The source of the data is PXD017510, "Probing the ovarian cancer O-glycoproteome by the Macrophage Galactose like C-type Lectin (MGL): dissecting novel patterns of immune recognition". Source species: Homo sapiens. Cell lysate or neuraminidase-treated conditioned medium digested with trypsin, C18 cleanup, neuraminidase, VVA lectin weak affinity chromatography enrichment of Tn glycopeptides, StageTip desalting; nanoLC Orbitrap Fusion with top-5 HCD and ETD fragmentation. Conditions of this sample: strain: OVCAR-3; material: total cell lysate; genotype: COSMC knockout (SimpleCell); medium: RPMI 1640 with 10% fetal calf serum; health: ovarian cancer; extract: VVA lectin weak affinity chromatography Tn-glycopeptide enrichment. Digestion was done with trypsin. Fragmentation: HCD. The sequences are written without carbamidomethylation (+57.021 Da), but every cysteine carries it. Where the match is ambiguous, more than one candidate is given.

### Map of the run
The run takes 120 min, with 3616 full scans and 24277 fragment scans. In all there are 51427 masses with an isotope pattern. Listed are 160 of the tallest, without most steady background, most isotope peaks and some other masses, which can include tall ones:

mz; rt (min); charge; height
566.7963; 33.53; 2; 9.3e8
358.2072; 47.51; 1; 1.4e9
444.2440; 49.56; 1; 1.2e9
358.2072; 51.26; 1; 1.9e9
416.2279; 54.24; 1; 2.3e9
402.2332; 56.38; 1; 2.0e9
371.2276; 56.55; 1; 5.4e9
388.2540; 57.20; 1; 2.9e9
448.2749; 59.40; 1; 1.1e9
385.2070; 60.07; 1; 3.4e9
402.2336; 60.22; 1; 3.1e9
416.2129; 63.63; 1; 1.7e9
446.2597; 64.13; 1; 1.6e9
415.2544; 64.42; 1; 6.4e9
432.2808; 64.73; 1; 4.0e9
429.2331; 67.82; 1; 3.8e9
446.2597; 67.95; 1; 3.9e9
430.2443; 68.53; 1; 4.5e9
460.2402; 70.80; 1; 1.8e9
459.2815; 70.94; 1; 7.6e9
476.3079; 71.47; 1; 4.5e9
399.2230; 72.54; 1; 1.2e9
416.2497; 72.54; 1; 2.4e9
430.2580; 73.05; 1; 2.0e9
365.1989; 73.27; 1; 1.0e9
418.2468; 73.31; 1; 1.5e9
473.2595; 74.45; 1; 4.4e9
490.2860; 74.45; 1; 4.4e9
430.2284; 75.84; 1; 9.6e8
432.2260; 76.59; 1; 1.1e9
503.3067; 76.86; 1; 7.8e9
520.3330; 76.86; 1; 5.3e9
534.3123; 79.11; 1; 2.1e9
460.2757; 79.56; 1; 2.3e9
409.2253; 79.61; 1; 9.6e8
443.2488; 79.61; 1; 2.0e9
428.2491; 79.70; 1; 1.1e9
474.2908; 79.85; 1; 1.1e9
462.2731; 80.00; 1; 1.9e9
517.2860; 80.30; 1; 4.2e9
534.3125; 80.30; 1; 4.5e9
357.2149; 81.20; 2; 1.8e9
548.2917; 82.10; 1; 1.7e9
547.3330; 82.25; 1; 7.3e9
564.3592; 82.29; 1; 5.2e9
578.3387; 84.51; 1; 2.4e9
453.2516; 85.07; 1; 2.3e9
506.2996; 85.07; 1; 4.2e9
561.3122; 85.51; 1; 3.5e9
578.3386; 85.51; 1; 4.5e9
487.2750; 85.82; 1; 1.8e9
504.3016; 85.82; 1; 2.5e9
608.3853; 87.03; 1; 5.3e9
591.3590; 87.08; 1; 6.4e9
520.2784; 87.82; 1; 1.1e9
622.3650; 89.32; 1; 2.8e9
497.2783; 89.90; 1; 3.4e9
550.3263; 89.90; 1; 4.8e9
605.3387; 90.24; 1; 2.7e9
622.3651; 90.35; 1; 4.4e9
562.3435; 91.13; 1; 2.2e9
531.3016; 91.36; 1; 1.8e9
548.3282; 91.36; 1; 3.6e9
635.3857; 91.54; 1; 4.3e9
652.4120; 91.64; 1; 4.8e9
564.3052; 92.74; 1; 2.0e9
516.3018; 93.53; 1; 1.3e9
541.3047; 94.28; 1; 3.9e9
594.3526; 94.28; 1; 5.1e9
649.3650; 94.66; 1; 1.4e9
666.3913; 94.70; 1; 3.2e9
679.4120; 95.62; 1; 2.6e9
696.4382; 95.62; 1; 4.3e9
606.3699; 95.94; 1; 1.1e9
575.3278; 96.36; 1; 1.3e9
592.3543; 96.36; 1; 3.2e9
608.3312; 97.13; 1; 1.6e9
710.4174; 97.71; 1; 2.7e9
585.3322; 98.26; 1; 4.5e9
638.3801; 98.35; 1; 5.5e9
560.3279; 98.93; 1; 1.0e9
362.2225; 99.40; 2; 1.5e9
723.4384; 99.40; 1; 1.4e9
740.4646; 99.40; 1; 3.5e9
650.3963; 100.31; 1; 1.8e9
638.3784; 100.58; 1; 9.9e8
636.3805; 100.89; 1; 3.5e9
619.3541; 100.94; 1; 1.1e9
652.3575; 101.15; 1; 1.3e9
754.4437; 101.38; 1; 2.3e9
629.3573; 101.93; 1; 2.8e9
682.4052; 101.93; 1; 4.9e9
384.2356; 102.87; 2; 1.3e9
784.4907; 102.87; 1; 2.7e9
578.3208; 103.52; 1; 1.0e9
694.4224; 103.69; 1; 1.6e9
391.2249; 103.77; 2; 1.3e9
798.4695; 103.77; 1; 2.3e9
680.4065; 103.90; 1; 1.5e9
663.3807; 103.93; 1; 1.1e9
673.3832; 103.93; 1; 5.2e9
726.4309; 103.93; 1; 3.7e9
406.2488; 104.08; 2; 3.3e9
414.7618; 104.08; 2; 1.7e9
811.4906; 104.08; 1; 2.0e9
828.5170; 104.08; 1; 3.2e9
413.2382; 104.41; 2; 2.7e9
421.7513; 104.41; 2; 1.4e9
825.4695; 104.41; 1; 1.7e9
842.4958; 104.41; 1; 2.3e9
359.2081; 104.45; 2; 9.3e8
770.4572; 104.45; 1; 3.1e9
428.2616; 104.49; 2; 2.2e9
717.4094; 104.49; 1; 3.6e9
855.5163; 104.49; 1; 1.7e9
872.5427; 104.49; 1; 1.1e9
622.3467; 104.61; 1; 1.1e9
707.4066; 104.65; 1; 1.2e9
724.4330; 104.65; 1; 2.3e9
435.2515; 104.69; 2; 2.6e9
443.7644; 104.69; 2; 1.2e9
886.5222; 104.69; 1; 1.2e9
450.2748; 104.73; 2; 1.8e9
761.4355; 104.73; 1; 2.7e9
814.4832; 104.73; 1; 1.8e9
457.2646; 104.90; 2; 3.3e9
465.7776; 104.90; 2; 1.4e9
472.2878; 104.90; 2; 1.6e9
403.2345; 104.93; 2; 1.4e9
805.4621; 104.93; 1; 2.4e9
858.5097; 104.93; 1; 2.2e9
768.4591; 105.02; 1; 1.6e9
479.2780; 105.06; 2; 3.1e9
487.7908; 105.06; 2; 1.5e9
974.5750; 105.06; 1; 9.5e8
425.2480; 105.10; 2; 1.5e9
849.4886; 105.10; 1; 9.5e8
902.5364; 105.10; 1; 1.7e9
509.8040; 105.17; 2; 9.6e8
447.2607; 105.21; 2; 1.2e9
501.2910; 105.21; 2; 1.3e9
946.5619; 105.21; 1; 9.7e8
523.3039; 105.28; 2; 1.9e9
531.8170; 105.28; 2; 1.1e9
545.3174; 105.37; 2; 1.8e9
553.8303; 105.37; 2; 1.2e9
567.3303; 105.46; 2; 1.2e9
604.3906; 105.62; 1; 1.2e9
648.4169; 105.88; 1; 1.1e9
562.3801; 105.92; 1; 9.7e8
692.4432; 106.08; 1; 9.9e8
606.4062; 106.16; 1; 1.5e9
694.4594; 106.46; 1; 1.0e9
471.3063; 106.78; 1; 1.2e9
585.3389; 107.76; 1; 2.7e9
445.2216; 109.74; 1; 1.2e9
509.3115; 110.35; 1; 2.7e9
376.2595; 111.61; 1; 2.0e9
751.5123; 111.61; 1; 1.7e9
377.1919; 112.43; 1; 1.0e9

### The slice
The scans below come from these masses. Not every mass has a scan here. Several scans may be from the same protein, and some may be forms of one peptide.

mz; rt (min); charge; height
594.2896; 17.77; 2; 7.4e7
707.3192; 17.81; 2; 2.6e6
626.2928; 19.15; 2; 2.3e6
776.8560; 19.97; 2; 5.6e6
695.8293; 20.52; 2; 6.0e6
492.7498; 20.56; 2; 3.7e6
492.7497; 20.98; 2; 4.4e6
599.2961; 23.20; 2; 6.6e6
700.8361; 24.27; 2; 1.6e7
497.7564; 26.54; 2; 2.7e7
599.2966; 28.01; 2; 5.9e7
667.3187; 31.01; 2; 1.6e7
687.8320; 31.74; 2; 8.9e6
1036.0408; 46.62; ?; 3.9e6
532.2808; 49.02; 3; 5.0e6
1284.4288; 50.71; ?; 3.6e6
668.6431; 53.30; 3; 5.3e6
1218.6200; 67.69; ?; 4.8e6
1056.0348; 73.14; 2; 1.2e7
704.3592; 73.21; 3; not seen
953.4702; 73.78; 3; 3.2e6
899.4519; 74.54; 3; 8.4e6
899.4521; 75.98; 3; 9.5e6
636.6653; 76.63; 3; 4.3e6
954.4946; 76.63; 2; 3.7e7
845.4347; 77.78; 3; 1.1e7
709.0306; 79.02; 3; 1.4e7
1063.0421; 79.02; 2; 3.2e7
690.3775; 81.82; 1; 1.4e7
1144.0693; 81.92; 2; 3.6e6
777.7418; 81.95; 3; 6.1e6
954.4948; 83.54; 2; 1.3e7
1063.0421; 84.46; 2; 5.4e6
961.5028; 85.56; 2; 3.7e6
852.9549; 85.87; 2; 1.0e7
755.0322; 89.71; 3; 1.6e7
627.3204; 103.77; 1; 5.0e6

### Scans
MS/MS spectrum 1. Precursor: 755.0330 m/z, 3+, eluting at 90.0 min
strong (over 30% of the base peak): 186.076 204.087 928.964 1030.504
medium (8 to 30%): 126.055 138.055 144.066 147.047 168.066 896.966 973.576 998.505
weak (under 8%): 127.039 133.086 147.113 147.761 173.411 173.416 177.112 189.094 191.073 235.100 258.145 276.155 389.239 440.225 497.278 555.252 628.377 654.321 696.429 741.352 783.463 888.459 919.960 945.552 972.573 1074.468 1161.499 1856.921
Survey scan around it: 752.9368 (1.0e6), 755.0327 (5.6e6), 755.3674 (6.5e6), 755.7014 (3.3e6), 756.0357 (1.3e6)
What it could be: {"RGPEDVSWM[Oxidation]SPPLLEK plus O-linked sugar of composition HexNAc2 (+406.159 Da), site not determined": 0.90}
From: Mucin-16 (MUC16, Q8WXI7)
Peaks accounted for:
HexNAc fragment 138.055
HexNAc fragment 144.066
y1+ 147.113
HexNAc-2H2O 168.066
HexNAc-H2O 186.076
HexNAc 204.087
y2-H2O+ 258.145
y2+ 276.155
y3+ 389.239
b4+ 440.225
b5+ 555.252
b6+ 654.321
y6+ 696.429
b7+ 741.352
y7+ 783.463
Y0++ 928.964
Y1++ 1030.504
b9+ 1074.468
b10+ 1161.499
Y0+ 1856.921

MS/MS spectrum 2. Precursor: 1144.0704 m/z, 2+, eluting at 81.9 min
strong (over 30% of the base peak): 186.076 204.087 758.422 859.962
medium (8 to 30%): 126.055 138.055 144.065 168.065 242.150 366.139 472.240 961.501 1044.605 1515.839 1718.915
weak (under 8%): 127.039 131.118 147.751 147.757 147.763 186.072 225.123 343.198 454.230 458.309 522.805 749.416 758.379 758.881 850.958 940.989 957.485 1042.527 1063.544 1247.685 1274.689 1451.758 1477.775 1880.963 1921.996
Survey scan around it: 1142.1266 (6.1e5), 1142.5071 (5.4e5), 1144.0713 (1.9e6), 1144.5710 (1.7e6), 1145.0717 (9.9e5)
What it could be: unassigned

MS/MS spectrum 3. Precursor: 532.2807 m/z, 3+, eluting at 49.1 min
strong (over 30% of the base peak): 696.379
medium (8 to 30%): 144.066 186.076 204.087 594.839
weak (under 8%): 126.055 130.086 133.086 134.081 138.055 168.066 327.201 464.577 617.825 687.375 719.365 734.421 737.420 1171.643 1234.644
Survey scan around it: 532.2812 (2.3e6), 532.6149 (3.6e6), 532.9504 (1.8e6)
What it could be: unknown

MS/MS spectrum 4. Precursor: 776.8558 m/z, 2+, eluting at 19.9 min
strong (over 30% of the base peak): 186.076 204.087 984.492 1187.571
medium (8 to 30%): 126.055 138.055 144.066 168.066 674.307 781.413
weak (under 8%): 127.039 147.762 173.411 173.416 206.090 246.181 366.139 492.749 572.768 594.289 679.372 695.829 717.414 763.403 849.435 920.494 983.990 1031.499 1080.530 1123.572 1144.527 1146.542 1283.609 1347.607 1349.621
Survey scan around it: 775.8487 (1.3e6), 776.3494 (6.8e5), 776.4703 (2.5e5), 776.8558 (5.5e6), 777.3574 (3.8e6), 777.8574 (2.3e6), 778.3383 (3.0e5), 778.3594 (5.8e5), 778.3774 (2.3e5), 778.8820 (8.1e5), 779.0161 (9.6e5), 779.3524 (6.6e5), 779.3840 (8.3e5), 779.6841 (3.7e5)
What it could be: not identified

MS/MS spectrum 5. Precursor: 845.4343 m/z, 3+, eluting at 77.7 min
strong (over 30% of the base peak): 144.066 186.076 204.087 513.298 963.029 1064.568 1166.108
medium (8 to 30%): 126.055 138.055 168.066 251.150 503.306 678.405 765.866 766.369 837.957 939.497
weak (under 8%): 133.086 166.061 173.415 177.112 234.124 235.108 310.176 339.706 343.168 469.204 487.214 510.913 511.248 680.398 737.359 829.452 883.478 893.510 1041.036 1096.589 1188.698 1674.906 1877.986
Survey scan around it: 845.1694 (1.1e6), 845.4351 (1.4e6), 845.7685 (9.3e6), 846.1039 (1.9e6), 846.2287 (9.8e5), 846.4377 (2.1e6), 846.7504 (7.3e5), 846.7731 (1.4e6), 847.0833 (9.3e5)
What it could be: no confident match

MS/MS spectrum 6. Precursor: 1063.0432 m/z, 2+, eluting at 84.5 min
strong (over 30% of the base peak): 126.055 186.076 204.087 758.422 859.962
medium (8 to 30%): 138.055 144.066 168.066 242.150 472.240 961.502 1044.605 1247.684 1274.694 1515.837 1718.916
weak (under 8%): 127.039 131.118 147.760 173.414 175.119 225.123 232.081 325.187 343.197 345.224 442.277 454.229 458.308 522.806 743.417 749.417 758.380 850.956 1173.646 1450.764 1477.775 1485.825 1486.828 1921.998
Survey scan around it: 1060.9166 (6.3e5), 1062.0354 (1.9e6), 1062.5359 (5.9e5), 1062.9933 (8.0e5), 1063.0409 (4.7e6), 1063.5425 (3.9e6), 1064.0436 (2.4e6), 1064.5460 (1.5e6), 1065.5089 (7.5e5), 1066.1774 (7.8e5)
What it could be: {"IQTEPTSSLTLGLR, carrying O-linked sugar of composition HexNAc3 (+609.238 Da) at an undetermined site": 0.90}
From: Mucin-16 (MUC16, Q8WXI7)
Peaks accounted for:
HexNAc fragment 138.055
HexNAc fragment 144.066
HexNAc-2H2O 168.066
y1+ 175.119
HexNAc-H2O 186.076
HexNAc 204.087
b2-NH3+ 225.123
b2+ 242.150
b3-H2O+ 325.187
b3+ 343.197
y3+ 345.224
b4-H2O+ 454.229
y4+ 458.308
b4+ 472.240
y10++ 522.806
Y0++ 758.422
Y1++ 859.962
y10+ 1044.605
y11+ 1173.646
y12+ 1274.694
Y0+ 1515.837
Y1+ 1718.916

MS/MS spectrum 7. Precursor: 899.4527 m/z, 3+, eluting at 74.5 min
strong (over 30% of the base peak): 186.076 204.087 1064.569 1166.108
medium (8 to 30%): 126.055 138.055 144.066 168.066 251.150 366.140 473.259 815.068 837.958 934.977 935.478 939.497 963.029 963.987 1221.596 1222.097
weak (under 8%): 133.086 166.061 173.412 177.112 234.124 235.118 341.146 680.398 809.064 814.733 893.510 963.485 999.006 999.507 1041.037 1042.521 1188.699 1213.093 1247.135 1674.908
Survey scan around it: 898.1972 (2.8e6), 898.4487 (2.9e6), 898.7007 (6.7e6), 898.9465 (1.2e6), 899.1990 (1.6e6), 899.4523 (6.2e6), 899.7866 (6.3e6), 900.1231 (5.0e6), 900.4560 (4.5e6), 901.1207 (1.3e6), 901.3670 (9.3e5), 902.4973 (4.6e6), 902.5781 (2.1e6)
What it could be: unassigned

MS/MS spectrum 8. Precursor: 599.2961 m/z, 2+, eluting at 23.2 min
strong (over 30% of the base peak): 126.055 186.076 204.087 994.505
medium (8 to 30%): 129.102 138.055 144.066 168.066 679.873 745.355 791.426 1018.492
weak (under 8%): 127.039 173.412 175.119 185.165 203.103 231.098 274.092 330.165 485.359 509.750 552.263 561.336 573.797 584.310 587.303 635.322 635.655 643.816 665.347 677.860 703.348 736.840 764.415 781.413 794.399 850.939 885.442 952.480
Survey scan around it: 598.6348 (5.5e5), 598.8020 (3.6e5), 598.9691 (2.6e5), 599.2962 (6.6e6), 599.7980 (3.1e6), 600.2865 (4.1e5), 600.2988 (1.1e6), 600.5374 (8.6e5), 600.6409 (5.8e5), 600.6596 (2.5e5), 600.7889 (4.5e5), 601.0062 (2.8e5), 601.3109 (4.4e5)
What it could be: {"T[HexNAc]EVIS[HexNAc]SR": 0.20, "T[HexNAc]EVISS[HexNAc]R": 0.15}
Same sequence; the site is what is uncertain.
From: Mucin-16 (MUC16, Q8WXI7), if the peptide is right
Peaks accounted for, assuming the first:
y1+ 175.119
y3+ 552.263
y4+ 665.347
y5+ 764.415

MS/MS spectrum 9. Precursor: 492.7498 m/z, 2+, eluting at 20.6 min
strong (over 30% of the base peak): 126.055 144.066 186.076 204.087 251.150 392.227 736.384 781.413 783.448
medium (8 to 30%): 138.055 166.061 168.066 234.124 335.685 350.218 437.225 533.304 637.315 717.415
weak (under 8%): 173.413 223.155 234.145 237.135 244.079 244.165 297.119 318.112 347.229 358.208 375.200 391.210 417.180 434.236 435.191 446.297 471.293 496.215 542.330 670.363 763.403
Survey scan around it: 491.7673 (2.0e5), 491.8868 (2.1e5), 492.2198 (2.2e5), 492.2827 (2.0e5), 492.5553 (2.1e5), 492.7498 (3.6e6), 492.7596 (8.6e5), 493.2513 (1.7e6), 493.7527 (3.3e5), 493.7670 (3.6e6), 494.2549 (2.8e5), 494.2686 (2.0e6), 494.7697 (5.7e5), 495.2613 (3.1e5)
What it could be: {"M[Oxidation]STVLSK + O-linked sugar of composition HexNAc1 (+203.079 Da) (site open)": 0.90}
From: Mucin-16 (MUC16, Q8WXI7)
Peaks accounted for:
HexNAc fragment 138.055
HexNAc fragment 144.066
HexNAc-2H2O 168.066
HexNAc-H2O 186.076
HexNAc 204.087
y2+ 234.145
b3-H2O+ 318.112
y3+ 347.229
Y0++ 391.210
b4-H2O+ 417.180
b4+ 435.191
y4+ 446.297
Y0+ 781.413

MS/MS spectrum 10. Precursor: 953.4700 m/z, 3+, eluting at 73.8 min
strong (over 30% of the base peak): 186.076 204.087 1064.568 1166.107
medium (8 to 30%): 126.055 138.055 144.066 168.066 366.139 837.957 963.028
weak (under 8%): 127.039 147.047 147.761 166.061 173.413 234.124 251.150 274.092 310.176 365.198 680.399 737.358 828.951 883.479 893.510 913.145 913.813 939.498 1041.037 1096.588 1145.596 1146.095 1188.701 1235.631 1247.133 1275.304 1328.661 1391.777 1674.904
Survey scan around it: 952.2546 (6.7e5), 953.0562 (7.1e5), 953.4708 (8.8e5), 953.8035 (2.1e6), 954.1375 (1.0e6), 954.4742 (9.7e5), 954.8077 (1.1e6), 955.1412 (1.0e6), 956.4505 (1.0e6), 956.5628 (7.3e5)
What it could be: no reliable match

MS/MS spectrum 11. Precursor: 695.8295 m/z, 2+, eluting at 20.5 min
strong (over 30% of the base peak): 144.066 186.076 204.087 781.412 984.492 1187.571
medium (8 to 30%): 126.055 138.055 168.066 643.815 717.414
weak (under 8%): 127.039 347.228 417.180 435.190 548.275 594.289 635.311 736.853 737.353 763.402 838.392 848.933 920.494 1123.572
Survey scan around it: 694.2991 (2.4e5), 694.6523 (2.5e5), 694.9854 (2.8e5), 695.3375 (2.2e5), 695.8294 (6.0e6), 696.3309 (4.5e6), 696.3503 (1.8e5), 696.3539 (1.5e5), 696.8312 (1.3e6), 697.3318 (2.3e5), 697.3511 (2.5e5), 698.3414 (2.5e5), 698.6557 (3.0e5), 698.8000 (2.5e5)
What it could be: {"M[Oxidation]STVLSK, carrying O-linked sugar of composition HexNAc3 (+609.238 Da) at an undetermined site": 0.90}
From: Mucin-16 (MUC16, Q8WXI7)
Peaks accounted for:
HexNAc fragment 138.055
HexNAc fragment 144.066
HexNAc-2H2O 168.066
HexNAc-H2O 186.076
HexNAc 204.087
y3+ 347.228
b4-H2O+ 417.180
b4+ 435.190
b5+ 548.275
b6+ 635.311
Y0+ 781.412
Y1+ 984.492

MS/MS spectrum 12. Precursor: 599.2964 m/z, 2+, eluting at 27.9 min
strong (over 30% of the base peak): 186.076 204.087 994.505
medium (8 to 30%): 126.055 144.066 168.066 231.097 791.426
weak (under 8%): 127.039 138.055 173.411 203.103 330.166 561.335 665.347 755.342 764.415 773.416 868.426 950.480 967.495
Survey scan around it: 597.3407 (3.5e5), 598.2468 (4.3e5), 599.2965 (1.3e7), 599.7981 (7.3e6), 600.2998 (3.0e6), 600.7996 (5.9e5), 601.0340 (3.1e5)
What it could be: {"TEVIS[HexNAc]S[HexNAc]R": 0.40}
From: Mucin-16 (MUC16, Q8WXI7), if the peptide is right
Peaks accounted for:
a2+ 203.103
b2+ 231.097
b3+ 330.166
y3+ 755.342
y4+ 868.426
y5+ 967.495

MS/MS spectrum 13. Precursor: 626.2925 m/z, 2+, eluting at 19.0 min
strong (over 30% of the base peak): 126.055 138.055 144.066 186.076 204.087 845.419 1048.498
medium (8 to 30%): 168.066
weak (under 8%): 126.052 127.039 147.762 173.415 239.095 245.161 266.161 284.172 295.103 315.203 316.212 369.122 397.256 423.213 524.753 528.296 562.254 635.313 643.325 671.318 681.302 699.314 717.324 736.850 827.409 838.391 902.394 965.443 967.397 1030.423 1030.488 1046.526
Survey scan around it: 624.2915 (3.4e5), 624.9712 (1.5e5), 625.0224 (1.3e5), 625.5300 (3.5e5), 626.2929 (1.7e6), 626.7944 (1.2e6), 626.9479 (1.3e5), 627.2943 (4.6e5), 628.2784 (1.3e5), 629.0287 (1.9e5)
What it could be: {"TTDMLHK with O-linked sugar of composition HexNAc2 (+406.159 Da); the site is not settled": 0.90}
From: Mucin-16 (MUC16, Q8WXI7)
Peaks accounted for:
HexNAc fragment 138.055
HexNAc fragment 144.066
HexNAc-2H2O 168.066
HexNAc-H2O 186.076
HexNAc 204.087
y2-H2O+ 266.161
y2+ 284.172
y3+ 397.256
Y0++ 423.213
Y1++ 524.753
y4+ 528.296
b5+ 562.254
y5+ 643.325
a6+ 671.318
b6-H2O+ 681.302
b6+ 699.314
Y0+ 845.419
Y1+ 1048.498

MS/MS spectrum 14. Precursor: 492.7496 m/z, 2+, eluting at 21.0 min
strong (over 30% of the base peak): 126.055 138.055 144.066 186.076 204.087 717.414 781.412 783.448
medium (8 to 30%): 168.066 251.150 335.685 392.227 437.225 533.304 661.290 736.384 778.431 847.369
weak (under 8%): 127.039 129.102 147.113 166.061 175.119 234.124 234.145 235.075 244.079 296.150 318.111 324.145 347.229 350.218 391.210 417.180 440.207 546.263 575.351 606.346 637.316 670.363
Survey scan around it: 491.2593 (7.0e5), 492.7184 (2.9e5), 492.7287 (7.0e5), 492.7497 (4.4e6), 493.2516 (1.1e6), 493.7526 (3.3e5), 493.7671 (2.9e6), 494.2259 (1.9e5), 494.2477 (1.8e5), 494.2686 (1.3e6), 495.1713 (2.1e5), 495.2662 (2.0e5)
What it could be: {"M[Oxidation]STVLSK with O-linked sugar of composition HexNAc1 (+203.079 Da) (unlocalised)": 0.90}
From: Mucin-16 (MUC16, Q8WXI7)
Peaks accounted for:
y1-H2O+ 129.102
HexNAc fragment 138.055
HexNAc fragment 144.066
y1+ 147.113
HexNAc-2H2O 168.066
HexNAc-H2O 186.076
HexNAc 204.087
y2+ 234.145
b2+ 235.075
b3-H2O+ 318.111
y3+ 347.229
Y0++ 391.210
b4-H2O+ 417.180
Y0+ 781.412

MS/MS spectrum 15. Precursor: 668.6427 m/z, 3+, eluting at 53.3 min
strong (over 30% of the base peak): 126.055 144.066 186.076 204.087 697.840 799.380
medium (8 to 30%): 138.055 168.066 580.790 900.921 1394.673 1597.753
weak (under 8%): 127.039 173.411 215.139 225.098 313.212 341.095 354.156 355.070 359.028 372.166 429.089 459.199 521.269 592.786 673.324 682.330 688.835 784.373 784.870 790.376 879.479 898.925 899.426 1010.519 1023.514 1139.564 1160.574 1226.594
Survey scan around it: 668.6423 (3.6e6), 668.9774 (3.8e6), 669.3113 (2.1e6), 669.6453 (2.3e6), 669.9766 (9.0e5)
What it could be: unidentified

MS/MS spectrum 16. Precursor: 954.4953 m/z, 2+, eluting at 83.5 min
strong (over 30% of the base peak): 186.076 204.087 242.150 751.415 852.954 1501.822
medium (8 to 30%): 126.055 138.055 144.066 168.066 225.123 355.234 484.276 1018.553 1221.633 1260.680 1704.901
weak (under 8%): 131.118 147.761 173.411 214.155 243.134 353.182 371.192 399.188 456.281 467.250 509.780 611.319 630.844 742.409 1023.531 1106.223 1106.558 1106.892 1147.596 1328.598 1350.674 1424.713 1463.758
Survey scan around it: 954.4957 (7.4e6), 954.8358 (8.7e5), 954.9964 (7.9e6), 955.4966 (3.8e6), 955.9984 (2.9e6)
What it could be: no confident match

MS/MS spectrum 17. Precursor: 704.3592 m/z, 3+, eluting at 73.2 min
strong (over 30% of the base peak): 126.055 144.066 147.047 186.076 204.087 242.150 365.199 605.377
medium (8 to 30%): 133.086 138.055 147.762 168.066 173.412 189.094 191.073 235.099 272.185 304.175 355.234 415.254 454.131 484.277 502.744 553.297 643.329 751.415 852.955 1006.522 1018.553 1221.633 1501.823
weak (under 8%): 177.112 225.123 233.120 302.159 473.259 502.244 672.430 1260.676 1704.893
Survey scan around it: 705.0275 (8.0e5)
What it could be: unknown

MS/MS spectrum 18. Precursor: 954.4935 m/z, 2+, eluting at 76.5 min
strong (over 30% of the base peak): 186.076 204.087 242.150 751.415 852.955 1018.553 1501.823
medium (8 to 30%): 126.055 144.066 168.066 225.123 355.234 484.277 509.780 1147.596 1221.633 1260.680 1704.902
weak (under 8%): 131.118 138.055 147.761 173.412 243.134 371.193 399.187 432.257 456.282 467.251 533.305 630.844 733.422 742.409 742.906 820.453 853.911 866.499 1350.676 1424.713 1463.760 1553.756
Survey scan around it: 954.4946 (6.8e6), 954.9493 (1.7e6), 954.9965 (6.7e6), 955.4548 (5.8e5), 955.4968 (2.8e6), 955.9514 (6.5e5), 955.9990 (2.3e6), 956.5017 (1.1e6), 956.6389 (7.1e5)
What it could be: {"IQIEPTSSLTSGLR with O-linked sugar of composition HexNAc2 (+406.159 Da); the site is not settled": 0.90}
From: Mucin-16 (MUC16, Q8WXI7)
Peaks accounted for:
HexNAc fragment 138.055
HexNAc fragment 144.066
HexNAc-2H2O 168.066
HexNAc-H2O 186.076
HexNAc 204.087
b2-NH3+ 225.123
b2+ 242.150
int IE 243.134
b3+ 355.234
int QIE 371.193
y4+ 432.257
a4+ 456.282
b4-NH3+ 467.251
b4+ 484.277
y10++ 509.780
y5+ 533.305
y12++ 630.844
y7+ 733.422
Y0++ 751.415
y8+ 820.453
Y1++ 852.955
y10+ 1018.553
y11+ 1147.596
y12+ 1260.680
Y0+ 1501.823
Y1+ 1704.902

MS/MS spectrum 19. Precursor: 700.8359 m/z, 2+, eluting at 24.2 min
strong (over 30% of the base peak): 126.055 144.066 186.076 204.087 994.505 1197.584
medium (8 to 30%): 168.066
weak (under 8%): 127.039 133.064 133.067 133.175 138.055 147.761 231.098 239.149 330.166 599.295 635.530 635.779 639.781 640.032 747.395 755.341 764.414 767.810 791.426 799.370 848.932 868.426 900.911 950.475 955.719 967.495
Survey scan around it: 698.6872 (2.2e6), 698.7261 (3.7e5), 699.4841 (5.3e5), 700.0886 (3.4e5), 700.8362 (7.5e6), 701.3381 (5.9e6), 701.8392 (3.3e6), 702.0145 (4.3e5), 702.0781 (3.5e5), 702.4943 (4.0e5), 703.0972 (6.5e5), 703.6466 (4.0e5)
What it could be: no confident match

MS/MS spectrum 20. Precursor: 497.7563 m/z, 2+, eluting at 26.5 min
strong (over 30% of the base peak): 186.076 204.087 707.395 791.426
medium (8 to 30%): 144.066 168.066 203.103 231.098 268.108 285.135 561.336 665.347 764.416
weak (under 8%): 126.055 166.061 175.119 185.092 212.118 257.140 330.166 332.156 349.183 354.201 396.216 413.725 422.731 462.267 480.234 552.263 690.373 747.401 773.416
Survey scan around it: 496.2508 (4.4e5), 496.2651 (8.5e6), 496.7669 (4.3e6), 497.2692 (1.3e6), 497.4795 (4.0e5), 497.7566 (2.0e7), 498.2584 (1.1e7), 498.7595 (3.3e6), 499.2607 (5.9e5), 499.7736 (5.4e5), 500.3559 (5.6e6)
What it could be: {"TEVIS[HexNAc]SR": 0.50, "TEVISS[HexNAc]R": 0.40}
Same sequence; the site is what is uncertain.
From: Mucin-16 (MUC16, Q8WXI7)
Peaks accounted for, assuming the first:
y1+ 175.119
a2+ 203.103
b2+ 231.098
b3+ 330.166
y3+ 552.263
y4+ 665.347
y5+ 764.416

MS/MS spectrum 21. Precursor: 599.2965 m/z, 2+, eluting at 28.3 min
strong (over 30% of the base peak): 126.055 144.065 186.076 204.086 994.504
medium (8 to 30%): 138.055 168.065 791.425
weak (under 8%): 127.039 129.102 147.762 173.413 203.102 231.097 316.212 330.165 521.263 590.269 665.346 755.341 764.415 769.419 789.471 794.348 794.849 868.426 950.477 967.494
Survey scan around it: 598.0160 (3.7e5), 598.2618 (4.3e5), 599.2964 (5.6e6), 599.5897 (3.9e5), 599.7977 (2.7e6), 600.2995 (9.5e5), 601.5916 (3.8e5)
What it could be: no confident match

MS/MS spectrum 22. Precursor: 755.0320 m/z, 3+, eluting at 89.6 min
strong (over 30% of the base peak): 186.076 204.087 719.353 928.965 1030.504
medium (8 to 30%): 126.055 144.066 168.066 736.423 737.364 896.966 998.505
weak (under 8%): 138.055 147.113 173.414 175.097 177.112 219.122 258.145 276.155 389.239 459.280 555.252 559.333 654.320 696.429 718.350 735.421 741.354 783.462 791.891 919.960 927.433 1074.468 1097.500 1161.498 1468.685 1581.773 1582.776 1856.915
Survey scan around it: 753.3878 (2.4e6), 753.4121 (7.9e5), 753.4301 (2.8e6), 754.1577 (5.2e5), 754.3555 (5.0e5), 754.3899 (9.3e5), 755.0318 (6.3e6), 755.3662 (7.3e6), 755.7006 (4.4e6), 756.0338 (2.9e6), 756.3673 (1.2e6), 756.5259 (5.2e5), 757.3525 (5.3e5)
What it could be: unidentified

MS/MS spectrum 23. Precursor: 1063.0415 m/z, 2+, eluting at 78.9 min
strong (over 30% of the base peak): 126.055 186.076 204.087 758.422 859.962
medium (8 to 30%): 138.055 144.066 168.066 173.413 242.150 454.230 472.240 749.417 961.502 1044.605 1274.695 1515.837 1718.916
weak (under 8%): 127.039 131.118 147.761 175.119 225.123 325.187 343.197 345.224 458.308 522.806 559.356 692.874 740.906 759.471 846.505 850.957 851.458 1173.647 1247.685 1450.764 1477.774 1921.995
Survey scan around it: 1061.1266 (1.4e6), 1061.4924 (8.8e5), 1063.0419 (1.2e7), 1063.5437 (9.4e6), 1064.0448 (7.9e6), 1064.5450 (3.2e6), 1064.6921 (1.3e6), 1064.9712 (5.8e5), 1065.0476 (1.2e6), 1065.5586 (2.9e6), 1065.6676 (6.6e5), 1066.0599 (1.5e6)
What it could be: {"IQTEPTSSLTLGLR with O-linked sugar of composition HexNAc3 (+609.238 Da) (unlocalised)": 0.90}
From: Mucin-16 (MUC16, Q8WXI7)
Peaks accounted for:
HexNAc fragment 138.055
HexNAc fragment 144.066
HexNAc-2H2O 168.066
y1+ 175.119
HexNAc-H2O 186.076
HexNAc 204.087
b2-NH3+ 225.123
b2+ 242.150
b3-H2O+ 325.187
b3+ 343.197
y3+ 345.224
b4-H2O+ 454.230
y4+ 458.308
b4+ 472.240
y10++ 522.806
y5+ 559.356
y13-H2O++ 692.874
Y0++ 758.422
y7+ 759.471
y8+ 846.505
Y1++ 859.962
y10+ 1044.605
y11+ 1173.647
y12+ 1274.695
Y0+ 1515.837
Y1+ 1718.916

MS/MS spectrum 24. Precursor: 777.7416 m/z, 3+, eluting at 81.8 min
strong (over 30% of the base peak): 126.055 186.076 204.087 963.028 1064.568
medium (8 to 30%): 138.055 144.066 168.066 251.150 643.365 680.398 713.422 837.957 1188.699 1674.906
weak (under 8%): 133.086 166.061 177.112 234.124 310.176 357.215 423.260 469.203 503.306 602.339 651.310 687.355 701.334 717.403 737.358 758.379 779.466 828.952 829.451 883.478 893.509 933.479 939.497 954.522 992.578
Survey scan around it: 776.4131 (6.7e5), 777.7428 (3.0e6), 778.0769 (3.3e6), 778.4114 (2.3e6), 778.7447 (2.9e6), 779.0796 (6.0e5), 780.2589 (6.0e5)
What it could be: {"IHPSSNTPVVNVGTVIYK + O-linked sugar of composition HexNAc2 (+406.159 Da) (site open)": 0.90}
From: Mucin-16 (MUC16, Q8WXI7)
Peaks accounted for:
HexNAc fragment 138.055
HexNAc fragment 144.066
HexNAc-2H2O 168.066
HexNAc-H2O 186.076
HexNAc 204.087
b2+ 251.150
y2+ 310.176
int VGTV 357.215
y3+ 423.260
y6+ 680.398
b7+ 737.358
y7+ 779.466
y16-H2O++ 828.952
y16-NH3++ 829.451
y16++ 837.957
y8+ 893.509
b9+ 933.479
Y0++ 963.028
y9+ 992.578
Y1++ 1064.568
y11+ 1188.699
y16+ 1674.906

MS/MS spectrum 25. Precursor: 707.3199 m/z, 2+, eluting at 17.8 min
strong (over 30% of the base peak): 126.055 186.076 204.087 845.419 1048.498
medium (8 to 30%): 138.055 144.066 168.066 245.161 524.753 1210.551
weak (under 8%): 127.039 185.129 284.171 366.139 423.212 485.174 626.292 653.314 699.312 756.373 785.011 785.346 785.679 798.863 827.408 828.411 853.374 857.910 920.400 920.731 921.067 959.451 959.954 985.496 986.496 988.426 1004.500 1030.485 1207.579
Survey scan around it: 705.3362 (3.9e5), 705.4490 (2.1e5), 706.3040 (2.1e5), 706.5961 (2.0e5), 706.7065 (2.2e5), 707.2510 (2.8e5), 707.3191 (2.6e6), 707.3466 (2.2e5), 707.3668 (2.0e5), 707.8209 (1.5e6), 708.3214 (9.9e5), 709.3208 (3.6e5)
What it could be: no peptide assigned

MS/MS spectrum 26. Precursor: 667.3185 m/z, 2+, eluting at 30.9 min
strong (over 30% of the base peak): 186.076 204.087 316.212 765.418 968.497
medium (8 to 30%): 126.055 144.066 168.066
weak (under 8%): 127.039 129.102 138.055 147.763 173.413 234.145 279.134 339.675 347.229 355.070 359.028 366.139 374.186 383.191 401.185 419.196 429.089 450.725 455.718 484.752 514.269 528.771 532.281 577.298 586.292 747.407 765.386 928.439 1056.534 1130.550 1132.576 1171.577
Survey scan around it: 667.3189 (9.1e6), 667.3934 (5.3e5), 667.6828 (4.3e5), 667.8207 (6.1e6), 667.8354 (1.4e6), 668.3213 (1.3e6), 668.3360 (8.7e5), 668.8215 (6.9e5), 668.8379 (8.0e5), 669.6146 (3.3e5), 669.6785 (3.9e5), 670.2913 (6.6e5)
What it could be: none found

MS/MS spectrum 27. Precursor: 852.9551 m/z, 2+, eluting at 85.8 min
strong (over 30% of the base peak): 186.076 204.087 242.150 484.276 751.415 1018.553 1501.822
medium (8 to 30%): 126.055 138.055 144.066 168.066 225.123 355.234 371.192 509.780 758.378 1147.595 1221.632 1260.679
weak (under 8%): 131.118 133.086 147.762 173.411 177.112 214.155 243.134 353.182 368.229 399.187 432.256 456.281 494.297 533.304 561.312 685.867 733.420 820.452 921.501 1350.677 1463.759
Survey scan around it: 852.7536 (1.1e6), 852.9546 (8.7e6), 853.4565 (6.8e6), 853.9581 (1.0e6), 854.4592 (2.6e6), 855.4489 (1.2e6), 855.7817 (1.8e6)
What it could be: {"IQIEPTSSLTSGLR + O-linked sugar of composition HexNAc1 (+203.079 Da) (site open)": 0.90}
From: Mucin-16 (MUC16, Q8WXI7)
Peaks accounted for:
HexNAc fragment 138.055
HexNAc fragment 144.066
HexNAc-2H2O 168.066
HexNAc-H2O 186.076
HexNAc 204.087
a2+ 214.155
b2-NH3+ 225.123
b2+ 242.150
int IE 243.134
int QIE-H2O 353.182
b3+ 355.234
int QIE 371.192
y4+ 432.256
a4+ 456.281
b4+ 484.276
y10++ 509.780
y5+ 533.304
y13-H2O++ 685.867
y7+ 733.420
Y0++ 751.415
y8+ 820.452
y9+ 921.501
y10+ 1018.553
y11+ 1147.595
y12+ 1260.679
Y0+ 1501.822

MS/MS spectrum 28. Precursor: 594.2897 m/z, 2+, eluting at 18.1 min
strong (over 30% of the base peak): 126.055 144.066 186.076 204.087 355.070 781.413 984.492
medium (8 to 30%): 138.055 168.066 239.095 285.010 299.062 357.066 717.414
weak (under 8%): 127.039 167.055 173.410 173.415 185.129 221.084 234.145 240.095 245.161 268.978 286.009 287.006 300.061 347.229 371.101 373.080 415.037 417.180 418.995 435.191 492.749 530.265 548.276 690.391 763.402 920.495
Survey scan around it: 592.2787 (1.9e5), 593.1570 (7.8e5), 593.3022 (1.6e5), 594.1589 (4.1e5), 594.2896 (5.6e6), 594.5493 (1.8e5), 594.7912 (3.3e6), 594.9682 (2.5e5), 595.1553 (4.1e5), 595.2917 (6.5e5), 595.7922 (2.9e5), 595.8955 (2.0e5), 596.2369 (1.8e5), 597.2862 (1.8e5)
What it could be: not identified

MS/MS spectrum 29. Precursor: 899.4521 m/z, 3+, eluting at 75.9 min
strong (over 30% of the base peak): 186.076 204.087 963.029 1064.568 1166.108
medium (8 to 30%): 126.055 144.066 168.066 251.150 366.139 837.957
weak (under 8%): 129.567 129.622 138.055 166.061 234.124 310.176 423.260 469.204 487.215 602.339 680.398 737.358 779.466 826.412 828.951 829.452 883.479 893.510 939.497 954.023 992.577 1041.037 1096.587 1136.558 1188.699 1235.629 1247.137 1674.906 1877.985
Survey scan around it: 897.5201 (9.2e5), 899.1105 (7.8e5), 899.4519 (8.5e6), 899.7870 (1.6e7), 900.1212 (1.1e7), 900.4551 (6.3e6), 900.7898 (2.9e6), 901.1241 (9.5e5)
What it could be: {"IHPSSNTPVVNVGTVIYK with O-linked sugar of composition HexNAc3Hex1 (+771.291 Da) (unlocalised)": 0.90}
From: Mucin-16 (MUC16, Q8WXI7)
Peaks accounted for:
HexNAc fragment 138.055
HexNAc fragment 144.066
HexNAc-2H2O 168.066
HexNAc-H2O 186.076
HexNAc 204.087
b2+ 251.150
y2+ 310.176
HexHexNAc 366.139
y3+ 423.260
int PSSNT 487.215
y6+ 680.398
b7+ 737.358
y7+ 779.466
y16-H2O++ 828.951
y16-H2O++ isotope 829.452
y16++ 837.957
y8+ 893.510
Y0++ 963.029
y9+ 992.577
Y1++ 1064.568
y11+ 1188.699
y16+ 1674.906

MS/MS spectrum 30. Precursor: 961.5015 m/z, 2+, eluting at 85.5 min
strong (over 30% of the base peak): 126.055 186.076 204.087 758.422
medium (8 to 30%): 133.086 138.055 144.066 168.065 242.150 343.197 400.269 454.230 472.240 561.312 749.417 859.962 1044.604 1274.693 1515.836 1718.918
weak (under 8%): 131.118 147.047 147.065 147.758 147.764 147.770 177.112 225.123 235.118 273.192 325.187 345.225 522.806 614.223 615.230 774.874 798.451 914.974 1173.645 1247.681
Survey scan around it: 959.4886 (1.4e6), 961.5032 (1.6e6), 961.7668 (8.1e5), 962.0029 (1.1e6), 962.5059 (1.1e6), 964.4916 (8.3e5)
What it could be: no peptide assigned

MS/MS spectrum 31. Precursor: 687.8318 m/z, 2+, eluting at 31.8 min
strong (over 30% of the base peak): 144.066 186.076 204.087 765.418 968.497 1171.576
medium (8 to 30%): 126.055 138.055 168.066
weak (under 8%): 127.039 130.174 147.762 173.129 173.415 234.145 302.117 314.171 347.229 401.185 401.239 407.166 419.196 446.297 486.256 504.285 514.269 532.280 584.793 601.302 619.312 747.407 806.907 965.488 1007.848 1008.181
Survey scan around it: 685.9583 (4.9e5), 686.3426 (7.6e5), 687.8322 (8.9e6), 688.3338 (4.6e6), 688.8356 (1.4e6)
What it could be: {"MSTVLSK with O-linked sugar of composition HexNAc3 (+609.238 Da) (unlocalised)": 0.90}
From: Mucin-16 (MUC16, Q8WXI7)
Peaks accounted for:
HexNAc fragment 138.055
HexNAc fragment 144.066
HexNAc-2H2O 168.066
HexNAc-H2O 186.076
HexNAc 204.087
y2+ 234.145
b3-H2O+ 302.117
y3+ 347.229
b4-H2O+ 401.185
int STVL 401.239
b4+ 419.196
y4+ 446.297
a5+ 504.285
b5-H2O+ 514.269
b5+ 532.280
b6-H2O+ 601.302
b6+ 619.312
Y0+ 765.418
Y1+ 968.497

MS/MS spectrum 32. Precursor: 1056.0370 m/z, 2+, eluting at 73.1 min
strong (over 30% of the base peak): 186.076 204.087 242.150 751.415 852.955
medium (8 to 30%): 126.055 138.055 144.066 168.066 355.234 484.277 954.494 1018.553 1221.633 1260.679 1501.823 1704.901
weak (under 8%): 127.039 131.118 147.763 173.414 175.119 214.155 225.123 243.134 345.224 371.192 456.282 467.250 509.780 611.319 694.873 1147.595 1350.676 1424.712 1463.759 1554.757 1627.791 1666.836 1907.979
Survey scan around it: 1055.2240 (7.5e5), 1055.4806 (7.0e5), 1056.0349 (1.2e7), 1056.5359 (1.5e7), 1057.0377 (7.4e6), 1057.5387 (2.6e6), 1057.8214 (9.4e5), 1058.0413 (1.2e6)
What it could be: {"IQIEPTSSLTSGLR + O-linked sugar of composition HexNAc3 (+609.238 Da) (site open)": 0.90}
From: Mucin-16 (MUC16, Q8WXI7)
Peaks accounted for:
HexNAc fragment 138.055
HexNAc fragment 144.066
HexNAc-2H2O 168.066
y1+ 175.119
HexNAc-H2O 186.076
HexNAc 204.087
a2+ 214.155
b2-NH3+ 225.123
b2+ 242.150
int IE 243.134
y3+ 345.224
b3+ 355.234
int QIE 371.192
a4+ 456.282
b4-NH3+ 467.250
b4+ 484.277
y10++ 509.780
y13++ 694.873
Y0++ 751.415
Y1++ 852.955
y10+ 1018.553
y11+ 1147.595
y12+ 1260.679
Y0+ 1501.823
Y1+ 1704.901

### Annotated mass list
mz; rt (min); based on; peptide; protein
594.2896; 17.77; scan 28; no label; -
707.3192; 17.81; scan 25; no label; -
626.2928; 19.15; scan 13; TTDMLHK and O-linked sugar of composition HexNAc2 (+406.159 Da), position not fixed by the fragments; MUC16
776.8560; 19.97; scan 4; no label; -
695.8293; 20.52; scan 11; M[Oxidation]STVLSK, carrying O-linked sugar of composition HexNAc3 (+609.238 Da) at an undetermined site; MUC16
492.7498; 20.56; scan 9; M[Oxidation]STVLSK, carrying O-linked sugar of composition HexNAc1 (+203.079 Da) at an undetermined site; MUC16
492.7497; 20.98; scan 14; M[Oxidation]STVLSK + O-linked sugar of composition HexNAc1 (+203.079 Da) (site open); MUC16
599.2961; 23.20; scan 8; T[HexNAc]EVIS[HexNAc]SR (only a guess); MUC16, if the peptide is right
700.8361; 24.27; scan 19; no label; -
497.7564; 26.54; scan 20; TEVIS[HexNAc]SR (site uncertain); MUC16
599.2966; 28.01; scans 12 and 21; TEVIS[HexNAc]S[HexNAc]R (only a guess); MUC16, if the peptide is right
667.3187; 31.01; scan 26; no label; -
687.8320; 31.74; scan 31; MSTVLSK + O-linked sugar of composition HexNAc3 (+609.238 Da) (site open); MUC16
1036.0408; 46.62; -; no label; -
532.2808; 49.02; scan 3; no label; -
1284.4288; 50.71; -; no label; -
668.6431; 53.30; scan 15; no label; -
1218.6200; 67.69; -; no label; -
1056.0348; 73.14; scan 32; IQIEPTSSLTSGLR + O-linked sugar of composition HexNAc3 (+609.238 Da) (site open); MUC16
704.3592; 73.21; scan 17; no label; -
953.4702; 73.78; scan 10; no label; -
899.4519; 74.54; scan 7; no label; -
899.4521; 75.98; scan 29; IHPSSNTPVVNVGTVIYK with O-linked sugar of composition HexNAc3Hex1 (+771.291 Da); the site is not settled; MUC16
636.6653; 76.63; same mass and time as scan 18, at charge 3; IQIEPTSSLTSGLR and O-linked sugar of composition HexNAc2 (+406.159 Da), position not fixed by the fragments; MUC16
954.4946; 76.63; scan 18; IQIEPTSSLTSGLR plus O-linked sugar of composition HexNAc2 (+406.159 Da), site not determined; MUC16
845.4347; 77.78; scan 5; no label; -
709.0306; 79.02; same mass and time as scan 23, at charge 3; IQTEPTSSLTLGLR with O-linked sugar of composition HexNAc3 (+609.238 Da); the site is not settled; MUC16
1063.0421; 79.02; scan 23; IQTEPTSSLTLGLR, carrying O-linked sugar of composition HexNAc3 (+609.238 Da) at an undetermined site; MUC16
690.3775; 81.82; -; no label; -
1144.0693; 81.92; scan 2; no label; -
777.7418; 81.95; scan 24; IHPSSNTPVVNVGTVIYK with O-linked sugar of composition HexNAc2 (+406.159 Da); the site is not settled; MUC16
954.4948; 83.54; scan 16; no label; -
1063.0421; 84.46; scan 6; IQTEPTSSLTLGLR with O-linked sugar of composition HexNAc3 (+609.238 Da) (unlocalised); MUC16
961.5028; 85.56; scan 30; no label; -
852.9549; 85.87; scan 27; IQIEPTSSLTSGLR, carrying O-linked sugar of composition HexNAc1 (+203.079 Da) at an undetermined site; MUC16
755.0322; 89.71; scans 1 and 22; RGPEDVSWM[Oxidation]SPPLLEK + O-linked sugar of composition HexNAc2 (+406.159 Da) (site open); MUC16
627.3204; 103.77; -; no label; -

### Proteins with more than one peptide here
- Scans 1, 6, 9, 11, 13, 14, 18, 20, 23, 24, 27, 29, 31 and 32: 7 peptides of Mucin-16 (MUC16, Q8WXI7). These scans cover residues 7848-7854, 7952-7967, 8012-8018, 8111-8124, 8406-8419, 8451-8457 and 8639-8656 of its 14507 residues. Scans 8 and 12 may belong here too.